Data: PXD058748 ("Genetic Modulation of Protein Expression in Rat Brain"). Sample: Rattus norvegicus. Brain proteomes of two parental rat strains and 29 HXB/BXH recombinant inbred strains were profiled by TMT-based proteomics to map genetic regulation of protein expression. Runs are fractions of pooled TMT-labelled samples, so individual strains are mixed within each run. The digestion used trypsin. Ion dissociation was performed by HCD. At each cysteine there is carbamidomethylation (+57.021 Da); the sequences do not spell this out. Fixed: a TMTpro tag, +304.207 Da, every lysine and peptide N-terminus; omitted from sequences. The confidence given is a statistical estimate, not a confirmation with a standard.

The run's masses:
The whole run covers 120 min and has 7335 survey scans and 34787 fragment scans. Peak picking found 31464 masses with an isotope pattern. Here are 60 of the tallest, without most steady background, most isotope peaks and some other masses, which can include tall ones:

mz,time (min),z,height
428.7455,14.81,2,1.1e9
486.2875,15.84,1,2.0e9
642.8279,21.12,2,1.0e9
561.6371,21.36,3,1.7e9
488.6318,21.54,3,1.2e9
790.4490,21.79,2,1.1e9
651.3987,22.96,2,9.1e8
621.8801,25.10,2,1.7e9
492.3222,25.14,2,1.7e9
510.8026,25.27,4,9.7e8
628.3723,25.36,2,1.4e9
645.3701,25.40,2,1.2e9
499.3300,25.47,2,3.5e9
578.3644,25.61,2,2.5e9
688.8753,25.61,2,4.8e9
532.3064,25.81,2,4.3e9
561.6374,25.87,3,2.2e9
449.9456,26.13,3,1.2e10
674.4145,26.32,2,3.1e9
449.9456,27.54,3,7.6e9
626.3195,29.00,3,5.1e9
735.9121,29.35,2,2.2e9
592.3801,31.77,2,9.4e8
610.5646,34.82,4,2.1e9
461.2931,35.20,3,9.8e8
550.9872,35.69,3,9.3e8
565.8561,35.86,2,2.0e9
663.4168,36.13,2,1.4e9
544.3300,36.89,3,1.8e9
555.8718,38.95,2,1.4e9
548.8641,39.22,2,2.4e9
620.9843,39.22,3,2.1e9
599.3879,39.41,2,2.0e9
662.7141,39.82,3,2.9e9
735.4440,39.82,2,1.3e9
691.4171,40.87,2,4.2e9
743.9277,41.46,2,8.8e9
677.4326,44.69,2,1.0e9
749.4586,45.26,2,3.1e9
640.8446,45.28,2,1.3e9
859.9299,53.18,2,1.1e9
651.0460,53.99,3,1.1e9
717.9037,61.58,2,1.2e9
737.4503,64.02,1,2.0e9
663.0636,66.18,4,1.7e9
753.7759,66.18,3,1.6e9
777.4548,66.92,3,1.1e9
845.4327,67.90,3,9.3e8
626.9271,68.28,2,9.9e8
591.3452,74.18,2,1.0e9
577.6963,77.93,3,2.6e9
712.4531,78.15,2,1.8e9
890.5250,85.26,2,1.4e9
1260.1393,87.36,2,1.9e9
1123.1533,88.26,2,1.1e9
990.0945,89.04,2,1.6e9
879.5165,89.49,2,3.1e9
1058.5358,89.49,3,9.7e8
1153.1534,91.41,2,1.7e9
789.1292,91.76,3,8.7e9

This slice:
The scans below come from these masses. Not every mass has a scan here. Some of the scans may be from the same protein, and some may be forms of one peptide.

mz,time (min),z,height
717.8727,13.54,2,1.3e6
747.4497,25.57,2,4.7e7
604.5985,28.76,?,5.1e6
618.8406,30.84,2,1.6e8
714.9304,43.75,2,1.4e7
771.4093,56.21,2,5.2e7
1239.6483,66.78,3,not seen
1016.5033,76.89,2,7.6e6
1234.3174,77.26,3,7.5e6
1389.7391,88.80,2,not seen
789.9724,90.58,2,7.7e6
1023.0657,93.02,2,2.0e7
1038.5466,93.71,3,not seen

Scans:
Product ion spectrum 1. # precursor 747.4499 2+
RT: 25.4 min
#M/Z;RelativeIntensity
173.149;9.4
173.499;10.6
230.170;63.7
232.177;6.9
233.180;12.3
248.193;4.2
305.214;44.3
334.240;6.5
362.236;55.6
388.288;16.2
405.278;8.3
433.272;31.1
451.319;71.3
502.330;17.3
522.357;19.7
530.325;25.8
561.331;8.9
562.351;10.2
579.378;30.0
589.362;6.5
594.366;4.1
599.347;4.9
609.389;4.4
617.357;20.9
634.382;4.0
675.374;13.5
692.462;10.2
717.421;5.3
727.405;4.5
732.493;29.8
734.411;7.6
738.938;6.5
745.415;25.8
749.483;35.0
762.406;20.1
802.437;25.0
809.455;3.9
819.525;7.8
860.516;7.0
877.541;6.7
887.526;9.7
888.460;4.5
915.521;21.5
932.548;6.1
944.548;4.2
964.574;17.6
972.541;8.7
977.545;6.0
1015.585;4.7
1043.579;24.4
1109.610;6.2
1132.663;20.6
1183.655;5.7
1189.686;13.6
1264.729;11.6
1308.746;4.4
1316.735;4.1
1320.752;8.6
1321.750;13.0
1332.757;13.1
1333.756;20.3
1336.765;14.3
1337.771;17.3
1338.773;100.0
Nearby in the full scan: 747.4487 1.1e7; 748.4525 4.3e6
Interpreted peaks: 451.319 y1, 522.357 y2, 732.493 y4, 819.525 y5, 433.272 b1, 561.331 b2, 675.374 b3, 762.406 b4, 972.541 b6, 1043.579 b7, 405.278 a1, 734.411 a4, 944.548 a6, 1015.585 a7, 738.938 precursor-NH3++, 305.214 intact tag
Best candidate: QQNSPLAK (prob. 99%)
Protein: Misshapen-like kinase 1 (Mink1, F1LP90)

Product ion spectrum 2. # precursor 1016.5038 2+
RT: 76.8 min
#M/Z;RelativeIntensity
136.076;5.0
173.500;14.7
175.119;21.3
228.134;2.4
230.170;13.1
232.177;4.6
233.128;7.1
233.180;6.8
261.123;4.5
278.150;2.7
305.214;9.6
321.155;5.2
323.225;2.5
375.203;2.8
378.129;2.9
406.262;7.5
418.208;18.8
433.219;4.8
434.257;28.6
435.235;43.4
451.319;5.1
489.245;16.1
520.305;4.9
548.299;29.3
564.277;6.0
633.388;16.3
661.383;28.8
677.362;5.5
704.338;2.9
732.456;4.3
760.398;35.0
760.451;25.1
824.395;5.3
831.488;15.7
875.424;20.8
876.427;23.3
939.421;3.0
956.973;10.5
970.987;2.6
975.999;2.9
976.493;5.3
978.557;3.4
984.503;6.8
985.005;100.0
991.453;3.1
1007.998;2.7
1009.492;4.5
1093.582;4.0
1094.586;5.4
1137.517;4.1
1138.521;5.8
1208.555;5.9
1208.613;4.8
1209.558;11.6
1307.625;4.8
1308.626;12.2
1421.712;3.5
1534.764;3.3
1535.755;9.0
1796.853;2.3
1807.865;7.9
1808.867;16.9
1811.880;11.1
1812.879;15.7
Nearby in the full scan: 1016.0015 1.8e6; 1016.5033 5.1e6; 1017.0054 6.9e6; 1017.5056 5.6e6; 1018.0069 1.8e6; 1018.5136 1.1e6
Interpreted peaks: 175.119 y1, 435.235 y3, 564.277 y4, 677.362 y5, 824.395 y6, 939.421 y7, 434.257 b1, 548.299 b2, 661.383 b3, 760.451 b4, 831.488 b5, 978.557 b6, 1093.582 b7, 1208.613 b8, 321.155 y2-NH3, 418.208 y3-NH3, 760.398 y6-CH4SO, 875.424 y7-CH4SO, 1137.517 y9-CH4SO, 1208.555 y10-CH4SO, 1307.625 y11-CH4SO, 406.262 a1, 520.305 a2, 633.388 a3, 732.456 a4, 984.503 precursor-CH4SO++, 1007.998 precursor-NH3++, 378.129 int FDD, 136.076 Imm-Y, 305.214 intact tag, 876.427 y7-CH4SO M+1, 1094.586 b7 M+1, 1138.521 y9-CH4SO M+1
Best candidate: ENIVAFDDM[Oxidation]IEPYR (prob. 99%)
Protein: Solute carrier family 12 member 2 (Slc12a2, E9PTX9)

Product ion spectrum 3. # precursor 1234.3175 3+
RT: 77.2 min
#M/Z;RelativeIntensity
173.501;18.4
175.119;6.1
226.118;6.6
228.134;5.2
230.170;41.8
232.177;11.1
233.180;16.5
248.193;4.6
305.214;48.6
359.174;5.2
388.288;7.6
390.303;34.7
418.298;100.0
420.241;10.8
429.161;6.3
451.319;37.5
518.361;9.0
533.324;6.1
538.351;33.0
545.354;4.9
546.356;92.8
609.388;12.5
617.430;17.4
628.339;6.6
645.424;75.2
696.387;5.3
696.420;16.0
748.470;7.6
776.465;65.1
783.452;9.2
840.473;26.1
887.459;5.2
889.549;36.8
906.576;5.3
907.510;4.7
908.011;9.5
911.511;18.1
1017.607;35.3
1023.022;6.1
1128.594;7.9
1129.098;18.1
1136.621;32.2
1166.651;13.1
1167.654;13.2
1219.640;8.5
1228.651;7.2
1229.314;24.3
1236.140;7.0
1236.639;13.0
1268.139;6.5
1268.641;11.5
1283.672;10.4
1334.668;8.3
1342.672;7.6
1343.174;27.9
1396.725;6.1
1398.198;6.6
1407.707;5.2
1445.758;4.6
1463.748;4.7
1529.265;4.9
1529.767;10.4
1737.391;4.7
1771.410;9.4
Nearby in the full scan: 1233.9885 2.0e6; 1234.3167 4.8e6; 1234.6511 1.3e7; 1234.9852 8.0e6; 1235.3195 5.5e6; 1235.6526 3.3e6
Interpreted peaks: 451.319 y1, 538.351 y2, 609.388 y3, 696.420 y4, 783.452 y5, 840.473 y6, 911.511 y7, 1136.621 y9, 1128.594 y19++, 1342.672 y23++, 418.298 b1, 546.356 b2, 645.424 b3, 776.465 b4, 889.549 b5, 1017.607 b6, 1445.758 b10, 907.510 b13++, 1398.198 y24-NH3++, 390.303 a1, 518.361 a2, 617.430 a3, 748.470 a4, 1228.651 precursor-NH3+++, 226.118 int QP, 228.134 int QV, 359.174 int QVM, 429.161 int PSED, 305.214 intact tag, 908.011 b13++ M+1, 1129.098 y19++ M+1
Best candidate: LQVMIQPSEDIVRPENGPEQPQAGSSASK (prob. 99%)
Protein: Sodium- and chloride-dependent GABA transporter 1 (Slc6a1, P23978)

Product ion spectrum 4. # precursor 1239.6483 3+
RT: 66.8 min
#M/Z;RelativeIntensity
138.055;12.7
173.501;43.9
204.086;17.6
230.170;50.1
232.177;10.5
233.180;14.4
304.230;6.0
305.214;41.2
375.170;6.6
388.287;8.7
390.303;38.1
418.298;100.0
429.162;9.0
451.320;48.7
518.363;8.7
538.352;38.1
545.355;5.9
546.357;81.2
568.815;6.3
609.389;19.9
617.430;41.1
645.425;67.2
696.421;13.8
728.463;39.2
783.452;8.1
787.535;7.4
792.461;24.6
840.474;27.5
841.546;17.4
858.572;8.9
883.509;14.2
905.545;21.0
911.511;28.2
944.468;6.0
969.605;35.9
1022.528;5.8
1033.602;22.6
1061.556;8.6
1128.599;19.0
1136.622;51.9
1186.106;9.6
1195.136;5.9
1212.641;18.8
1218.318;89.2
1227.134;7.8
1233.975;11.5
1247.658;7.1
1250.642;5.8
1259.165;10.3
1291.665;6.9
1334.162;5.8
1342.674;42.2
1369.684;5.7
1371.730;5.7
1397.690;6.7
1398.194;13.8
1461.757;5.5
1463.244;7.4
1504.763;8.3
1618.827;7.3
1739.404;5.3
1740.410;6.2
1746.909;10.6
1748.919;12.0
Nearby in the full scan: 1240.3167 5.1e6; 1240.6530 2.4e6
Compared with scan 3, this peptide measures about 15.99 Da heavier. The peaks in common include scan 3's y3, y4, y5, y6, y7, y9, y19++ and y23++. Shifted by that mass: that scan's b4 to 792.461, b5 to 905.545, b6 to 1033.602, b10 to 1461.757.
Interpreted peaks: 451.320 y1, 538.352 y2, 609.389 y3, 696.421 y4, 783.452 y5, 840.474 y6, 911.511 y7, 1136.622 y9, 568.815 y9++, 944.468 y16++, 1022.528 y17++, 1128.599 y19++, 1186.106 y20++, 1250.642 y21++, 1342.674 y23++, 1463.244 y25++, 418.298 b1, 546.357 b2, 645.425 b3, 792.461 b4, 905.545 b5, 1033.602 b6, 1461.757 b10, 1227.134 b19++, 1247.658 y10-NH3, 1334.162 y23-NH3++, 1397.690 y24-H2O++, 1398.194 y24-NH3++, 728.463 b4-CH4SO, 841.546 b5-CH4SO, 969.605 b6-CH4SO, 390.303 a1, 518.363 a2, 617.430 a3, 1218.318 precursor-CH4SO+++, 1233.975 precursor-NH3+++, 375.170 int QVM[Oxidation], 429.162 int PSED, 305.214 intact tag
Best candidate: LQVM[Oxidation]IQPSEDIVRPENGPEQPQAGSSASK (prob. 99%)
Protein: Sodium- and chloride-dependent GABA transporter 1 (Slc6a1, P23978)

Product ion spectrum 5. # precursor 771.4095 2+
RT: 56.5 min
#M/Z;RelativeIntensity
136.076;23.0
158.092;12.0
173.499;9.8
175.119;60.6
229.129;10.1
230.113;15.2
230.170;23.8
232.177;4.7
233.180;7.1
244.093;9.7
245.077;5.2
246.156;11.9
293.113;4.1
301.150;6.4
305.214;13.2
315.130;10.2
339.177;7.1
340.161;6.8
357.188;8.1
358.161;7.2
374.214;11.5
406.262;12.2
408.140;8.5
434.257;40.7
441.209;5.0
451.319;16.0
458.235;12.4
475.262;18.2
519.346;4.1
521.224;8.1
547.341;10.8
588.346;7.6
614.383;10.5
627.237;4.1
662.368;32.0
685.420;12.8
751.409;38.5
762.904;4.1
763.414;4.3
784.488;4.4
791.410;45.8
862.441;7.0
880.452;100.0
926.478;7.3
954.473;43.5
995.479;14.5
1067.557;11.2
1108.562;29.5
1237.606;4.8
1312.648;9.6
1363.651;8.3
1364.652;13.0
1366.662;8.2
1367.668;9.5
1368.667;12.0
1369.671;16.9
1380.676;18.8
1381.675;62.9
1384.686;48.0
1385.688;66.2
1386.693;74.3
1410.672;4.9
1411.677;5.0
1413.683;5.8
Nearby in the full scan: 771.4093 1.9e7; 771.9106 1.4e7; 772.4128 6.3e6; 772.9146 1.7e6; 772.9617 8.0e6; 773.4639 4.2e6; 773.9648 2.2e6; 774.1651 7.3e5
Interpreted peaks: 175.119 y1, 246.156 y2, 374.214 y3, 475.262 y4, 588.346 y5, 751.409 y6, 880.452 y7, 995.479 y8, 1108.562 y9, 434.257 b1, 547.341 b2, 662.368 b3, 791.410 b4, 954.473 b5, 1067.557 b6, 158.092 y1-NH3, 229.129 y2-NH3, 357.188 y3-NH3, 458.235 y4-NH3, 862.441 y7-H2O, 406.262 a1, 519.346 a2, 763.414 a4, 926.478 a5, 762.904 precursor-NH3++, 230.113 int TQ, 245.077 int DE, 293.113 int EY, 301.150 int TQA, 358.161 int IDE, 408.140 int DEY, 521.224 int IDEY, 136.076 Imm-Y, 305.214 intact tag
Best candidate: EIDEYITQAR (prob. 99%)
Protein: Receptor expression-enhancing protein (Reep2, A0A0G2K1L5)

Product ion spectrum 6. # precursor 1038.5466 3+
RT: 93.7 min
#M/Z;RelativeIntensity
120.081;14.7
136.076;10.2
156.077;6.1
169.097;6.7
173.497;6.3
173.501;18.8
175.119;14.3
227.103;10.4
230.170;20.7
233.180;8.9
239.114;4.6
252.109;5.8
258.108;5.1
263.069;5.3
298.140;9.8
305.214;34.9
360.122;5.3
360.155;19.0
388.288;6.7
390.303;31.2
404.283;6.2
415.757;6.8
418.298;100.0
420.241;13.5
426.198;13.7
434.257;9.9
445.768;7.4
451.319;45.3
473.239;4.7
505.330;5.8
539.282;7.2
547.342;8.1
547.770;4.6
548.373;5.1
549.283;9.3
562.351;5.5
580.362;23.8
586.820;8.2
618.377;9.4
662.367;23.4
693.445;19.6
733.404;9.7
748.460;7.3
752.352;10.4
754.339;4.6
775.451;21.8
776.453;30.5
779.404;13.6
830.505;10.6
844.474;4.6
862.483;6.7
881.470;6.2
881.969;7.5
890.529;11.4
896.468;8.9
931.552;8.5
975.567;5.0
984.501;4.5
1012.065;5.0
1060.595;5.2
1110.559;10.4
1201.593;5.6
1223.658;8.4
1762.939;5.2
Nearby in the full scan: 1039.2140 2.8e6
Interpreted peaks: 451.319 y1, 580.362 y2, 693.445 y3, 830.505 y4, 415.757 y4++, 931.552 y5, 1060.595 y6, 1223.658 y7, 881.470 y12++, 418.298 b1, 890.529 b5, 562.351 y2-H2O, 390.303 a1, 298.140 int PAE, 360.155 int PFD, 426.198 int PAEQ, 473.239 int PFDL, 539.282 int PAEQL, 120.081 Imm-F, 136.076 Imm-Y, 305.214 intact tag, 881.969 y12++ M+1
Best candidate: IPFDLM[Oxidation]DTVPAEQLYETHLEK (prob. 99%)
Protein: Rho GTPase-activating protein 35 (Arhgap35, P81128)

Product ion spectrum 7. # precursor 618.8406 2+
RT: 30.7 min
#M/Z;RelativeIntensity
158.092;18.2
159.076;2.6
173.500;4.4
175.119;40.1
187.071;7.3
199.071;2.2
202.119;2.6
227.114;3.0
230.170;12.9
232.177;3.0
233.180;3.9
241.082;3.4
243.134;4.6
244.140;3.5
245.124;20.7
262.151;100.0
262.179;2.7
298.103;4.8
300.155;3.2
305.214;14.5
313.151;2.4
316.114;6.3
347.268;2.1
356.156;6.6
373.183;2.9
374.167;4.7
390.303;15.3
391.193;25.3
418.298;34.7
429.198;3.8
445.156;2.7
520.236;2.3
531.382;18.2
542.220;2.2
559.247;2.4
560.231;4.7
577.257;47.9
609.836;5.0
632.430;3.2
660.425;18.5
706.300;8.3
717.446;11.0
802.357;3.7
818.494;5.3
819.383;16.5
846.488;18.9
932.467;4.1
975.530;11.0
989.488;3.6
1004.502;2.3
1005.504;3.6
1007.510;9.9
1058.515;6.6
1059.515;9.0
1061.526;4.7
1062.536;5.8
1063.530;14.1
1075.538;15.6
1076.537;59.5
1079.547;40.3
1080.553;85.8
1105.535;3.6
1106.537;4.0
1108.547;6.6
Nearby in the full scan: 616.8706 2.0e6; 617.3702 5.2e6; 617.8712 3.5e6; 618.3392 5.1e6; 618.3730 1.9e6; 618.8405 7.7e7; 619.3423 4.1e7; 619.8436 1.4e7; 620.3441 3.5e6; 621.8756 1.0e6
Interpreted peaks: 175.119 y1, 262.151 y2, 391.193 y3, 520.236 y4, 577.257 y5, 706.300 y6, 819.383 y7, 418.298 b1, 531.382 b2, 660.425 b3, 717.446 b4, 846.488 b5, 975.530 b6, 158.092 y1-NH3, 244.140 y2-H2O, 245.124 y2-NH3, 373.183 y3-H2O, 374.167 y3-NH3, 559.247 y5-H2O, 560.231 y5-NH3, 802.357 y7-NH3, 390.303 a1, 632.430 a3, 818.494 a5, 609.836 precursor-H2O++, 159.076 int EG-CO, 187.071 int EG, 243.134 int LE, 298.103 int EGE-H2O, 300.155 int LEG, 316.114 int EGE, 429.198 int LEGE, 445.156 int EGEE, 305.214 intact tag
Best candidate: LLEGEESR (prob. 99%)
Protein: Desmin (Des, P48675) (or a close relative)

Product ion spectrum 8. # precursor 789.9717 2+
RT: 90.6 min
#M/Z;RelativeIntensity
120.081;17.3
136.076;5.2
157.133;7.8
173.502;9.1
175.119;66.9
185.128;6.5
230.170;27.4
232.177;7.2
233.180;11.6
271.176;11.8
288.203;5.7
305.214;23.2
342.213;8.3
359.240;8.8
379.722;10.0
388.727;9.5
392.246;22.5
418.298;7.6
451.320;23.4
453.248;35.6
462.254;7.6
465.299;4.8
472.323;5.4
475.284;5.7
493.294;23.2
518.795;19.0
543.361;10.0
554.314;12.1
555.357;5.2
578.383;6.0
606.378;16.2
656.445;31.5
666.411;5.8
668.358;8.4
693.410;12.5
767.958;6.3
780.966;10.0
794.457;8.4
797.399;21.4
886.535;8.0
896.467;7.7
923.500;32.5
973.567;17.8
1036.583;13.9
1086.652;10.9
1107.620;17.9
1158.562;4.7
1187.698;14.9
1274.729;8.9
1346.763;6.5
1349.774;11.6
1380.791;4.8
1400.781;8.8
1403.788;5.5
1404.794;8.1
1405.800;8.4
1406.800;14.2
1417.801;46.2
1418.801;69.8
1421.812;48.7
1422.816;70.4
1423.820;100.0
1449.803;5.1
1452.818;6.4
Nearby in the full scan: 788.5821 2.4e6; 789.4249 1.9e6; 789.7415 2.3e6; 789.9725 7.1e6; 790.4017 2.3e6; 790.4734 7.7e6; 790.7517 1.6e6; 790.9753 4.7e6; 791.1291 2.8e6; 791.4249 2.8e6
Interpreted peaks: 175.119 y1, 288.203 y2, 359.240 y3, 472.323 y4, 543.361 y5, 656.445 y6, 886.535 y8, 973.567 y9, 1086.652 y10, 1187.698 y11, 392.246 b1, 493.294 b2, 606.378 b3, 693.410 b4, 794.457 b5, 923.500 b6, 1036.583 b7, 1107.620 b8, 271.176 y2-NH3, 342.213 y3-NH3, 475.284 b2-H2O, 465.299 a2, 578.383 a3, 780.966 precursor-H2O++, 305.214 intact tag
Best candidate: STISTELALALR (prob. 99%)
Protein: Cytosolic Fe-S cluster assembly factor NUBP2 (Nubp2, Q68FS1)

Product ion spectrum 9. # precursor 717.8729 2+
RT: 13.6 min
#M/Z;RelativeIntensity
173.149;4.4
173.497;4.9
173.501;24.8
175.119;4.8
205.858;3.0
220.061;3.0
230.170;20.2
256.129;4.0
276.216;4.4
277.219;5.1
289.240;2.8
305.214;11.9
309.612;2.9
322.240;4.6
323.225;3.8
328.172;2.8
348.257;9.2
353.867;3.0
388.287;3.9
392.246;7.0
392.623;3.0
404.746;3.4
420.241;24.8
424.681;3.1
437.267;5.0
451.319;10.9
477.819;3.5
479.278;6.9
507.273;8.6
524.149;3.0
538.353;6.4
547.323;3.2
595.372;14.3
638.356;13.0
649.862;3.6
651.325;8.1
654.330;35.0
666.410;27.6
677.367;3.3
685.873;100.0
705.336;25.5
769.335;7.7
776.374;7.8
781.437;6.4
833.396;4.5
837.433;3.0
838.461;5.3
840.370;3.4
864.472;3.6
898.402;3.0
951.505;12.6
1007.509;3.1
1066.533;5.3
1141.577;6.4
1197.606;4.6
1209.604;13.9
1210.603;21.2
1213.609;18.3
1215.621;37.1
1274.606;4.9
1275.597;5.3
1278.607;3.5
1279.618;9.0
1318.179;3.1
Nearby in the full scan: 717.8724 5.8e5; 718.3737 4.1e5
Interpreted peaks: 451.319 y1, 538.353 y2, 595.372 y3, 666.410 y4, 781.437 y5, 420.241 b1, 507.273 b2, 769.335 b4, 840.370 b5, 864.472 y6-CH4SO, 951.505 y7-CH4SO, 705.336 b4-CH4SO, 776.374 b5-CH4SO, 833.396 b6-CH4SO, 392.246 a1, 479.278 a2, 685.873 precursor-CH4SO++, 305.214 intact tag
Best candidate: DSM[Oxidation]DAGSK (prob. 99%)
Protein: Protein FAM136A (Fam136a, B0BN94)

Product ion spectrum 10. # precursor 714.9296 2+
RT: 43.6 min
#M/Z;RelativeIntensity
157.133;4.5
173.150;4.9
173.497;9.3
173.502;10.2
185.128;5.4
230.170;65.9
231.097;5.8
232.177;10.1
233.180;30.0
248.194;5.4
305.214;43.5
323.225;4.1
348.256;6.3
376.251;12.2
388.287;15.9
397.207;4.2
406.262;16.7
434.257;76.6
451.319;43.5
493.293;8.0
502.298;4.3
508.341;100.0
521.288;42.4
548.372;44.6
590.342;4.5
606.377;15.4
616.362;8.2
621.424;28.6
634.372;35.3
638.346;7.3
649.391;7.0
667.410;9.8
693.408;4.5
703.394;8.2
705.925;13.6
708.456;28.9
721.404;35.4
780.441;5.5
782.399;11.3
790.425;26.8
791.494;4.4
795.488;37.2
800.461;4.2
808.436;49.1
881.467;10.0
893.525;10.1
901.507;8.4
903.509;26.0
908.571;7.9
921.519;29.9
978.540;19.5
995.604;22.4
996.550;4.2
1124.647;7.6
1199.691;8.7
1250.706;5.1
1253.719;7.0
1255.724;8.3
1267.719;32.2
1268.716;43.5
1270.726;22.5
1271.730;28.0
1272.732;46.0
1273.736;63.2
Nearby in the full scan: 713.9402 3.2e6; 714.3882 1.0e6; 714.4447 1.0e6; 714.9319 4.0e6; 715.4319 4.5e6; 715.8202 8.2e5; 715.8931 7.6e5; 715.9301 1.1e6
Interpreted peaks: 451.319 y1, 508.341 y2, 621.424 y3, 708.456 y4, 795.488 y5, 908.571 y6, 995.604 y7, 434.257 b1, 521.288 b2, 634.372 b3, 721.404 b4, 808.436 b5, 921.519 b6, 978.540 b7, 616.362 b3-H2O, 703.394 b4-H2O, 790.425 b5-H2O, 903.509 b6-H2O, 406.262 a1, 493.293 a2, 606.377 a3, 693.408 a4, 780.441 a5, 893.525 a6, 705.925 precursor-H2O++, 305.214 intact tag
Best candidate: ESLSSIGK (prob. 99%)
Protein: Protein FAM136A (Fam136a, B0BN94)

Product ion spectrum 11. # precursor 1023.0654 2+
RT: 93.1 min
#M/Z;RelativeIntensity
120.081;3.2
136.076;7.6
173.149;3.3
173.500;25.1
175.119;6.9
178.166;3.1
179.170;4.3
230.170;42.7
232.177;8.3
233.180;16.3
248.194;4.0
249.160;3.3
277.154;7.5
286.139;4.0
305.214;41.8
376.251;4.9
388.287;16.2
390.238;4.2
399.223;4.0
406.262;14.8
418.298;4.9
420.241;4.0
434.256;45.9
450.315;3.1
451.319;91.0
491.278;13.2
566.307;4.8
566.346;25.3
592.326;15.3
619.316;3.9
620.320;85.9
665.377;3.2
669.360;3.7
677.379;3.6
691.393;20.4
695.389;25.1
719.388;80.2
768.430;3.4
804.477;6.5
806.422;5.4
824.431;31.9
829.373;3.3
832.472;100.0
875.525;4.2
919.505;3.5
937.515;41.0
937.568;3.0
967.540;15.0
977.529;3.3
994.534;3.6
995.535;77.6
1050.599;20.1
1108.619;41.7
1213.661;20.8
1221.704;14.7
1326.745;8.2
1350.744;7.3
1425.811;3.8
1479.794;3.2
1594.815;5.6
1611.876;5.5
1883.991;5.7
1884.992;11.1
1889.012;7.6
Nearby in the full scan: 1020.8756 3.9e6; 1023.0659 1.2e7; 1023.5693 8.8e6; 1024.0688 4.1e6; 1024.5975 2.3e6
Interpreted peaks: 451.319 y1, 566.346 y2, 695.389 y3, 824.431 y4, 937.515 y5, 1050.599 y6, 1213.661 y7, 1326.745 y8, 1425.811 y9, 1611.876 y11, 434.256 b1, 491.278 b2, 620.320 b3, 719.388 b4, 832.472 b5, 995.535 b6, 1108.619 b7, 1221.704 b8, 1350.744 b9, 1479.794 b10, 1594.815 b11, 677.379 y3-H2O, 806.422 y4-H2O, 919.505 y5-H2O, 977.529 b6-H2O, 406.262 a1, 592.326 a3, 691.393 a4, 804.477 a5, 967.540 a6, 249.160 int LY-CO, 277.154 int LY, 286.139 int GEV, 390.238 int LYI, 399.223 int GEVL, 136.076 Imm-Y, 305.214 intact tag
Best candidate: EGEVLYIIEEDK (prob. 99%)
Protein: Formin-binding protein 1-like (Fnbp1l, Q2HWF0)

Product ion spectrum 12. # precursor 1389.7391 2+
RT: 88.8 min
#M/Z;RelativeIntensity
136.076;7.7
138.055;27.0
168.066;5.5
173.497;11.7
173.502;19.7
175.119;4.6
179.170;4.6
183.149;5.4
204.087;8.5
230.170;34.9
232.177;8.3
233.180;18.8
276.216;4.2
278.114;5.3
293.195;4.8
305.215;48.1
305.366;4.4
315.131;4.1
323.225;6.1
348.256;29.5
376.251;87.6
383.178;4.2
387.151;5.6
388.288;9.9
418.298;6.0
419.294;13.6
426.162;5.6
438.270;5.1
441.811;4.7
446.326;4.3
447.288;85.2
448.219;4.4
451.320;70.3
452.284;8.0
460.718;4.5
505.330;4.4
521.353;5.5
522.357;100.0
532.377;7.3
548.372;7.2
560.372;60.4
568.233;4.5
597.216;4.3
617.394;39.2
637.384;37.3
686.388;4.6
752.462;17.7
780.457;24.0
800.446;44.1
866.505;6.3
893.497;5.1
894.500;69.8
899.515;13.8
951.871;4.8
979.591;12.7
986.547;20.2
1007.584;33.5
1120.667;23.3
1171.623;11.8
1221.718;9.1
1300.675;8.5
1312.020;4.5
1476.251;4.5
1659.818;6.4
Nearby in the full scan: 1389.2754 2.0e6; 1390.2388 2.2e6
Interpreted peaks: 451.320 y1, 522.357 y2, 637.384 y3, 800.446 y4, 899.515 y5, 986.547 y6, 1171.623 y8, 1300.675 y9, 376.251 b1, 447.288 b2, 560.372 b3, 617.394 b4, 780.457 b5, 894.500 b6, 1007.584 b7, 1120.667 b8, 1221.718 b9, 505.330 y2-NH3, 348.256 a1, 419.294 a2, 532.377 a3, 752.462 a5, 866.505 a6, 979.591 a7, 278.114 int YN, 315.131 int EGQ, 387.151 int QEE, 448.219 int LGYN, 136.076 Imm-Y, 305.215 intact tag
Best candidate: AALGYNILTQEEGQSVYDAK (prob. 99%)
Protein: Complement C8 alpha chain (C8a, D3ZWD6)

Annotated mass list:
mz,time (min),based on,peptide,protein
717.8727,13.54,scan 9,DSM[Oxidation]DAGSK,Fam136a
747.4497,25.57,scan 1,QQNSPLAK,Mink1
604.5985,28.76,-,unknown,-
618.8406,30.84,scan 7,LLEGEESR,Des (or a close relative)
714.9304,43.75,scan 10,ESLSSIGK,Fam136a
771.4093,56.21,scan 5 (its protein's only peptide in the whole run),EIDEYITQAR,Reep2 (rests on one peptide)
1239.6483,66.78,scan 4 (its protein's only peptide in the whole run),LQVM[Oxidation]IQPSEDIVRPENGPEQPQAGSSASK,Slc6a1 (rests on one peptide)
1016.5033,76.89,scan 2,ENIVAFDDM[Oxidation]IEPYR,Slc12a2
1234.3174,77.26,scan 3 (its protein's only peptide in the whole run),LQVMIQPSEDIVRPENGPEQPQAGSSASK,Slc6a1 (rests on one peptide)
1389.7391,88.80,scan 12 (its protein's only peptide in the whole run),AALGYNILTQEEGQSVYDAK,C8a (rests on one peptide)
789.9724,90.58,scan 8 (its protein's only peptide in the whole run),STISTELALALR,Nubp2 (rests on one peptide)
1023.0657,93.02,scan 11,EGEVLYIIEEDK,Fnbp1l
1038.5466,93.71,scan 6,IPFDLM[Oxidation]DTVPAEQLYETHLEK,Arhgap35

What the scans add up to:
- Scans 9 and 10: 2 peptides of Protein FAM136A (Fam136a, B0BN94). These scans cover residues 92-99 and 131-138 of its 138 residues.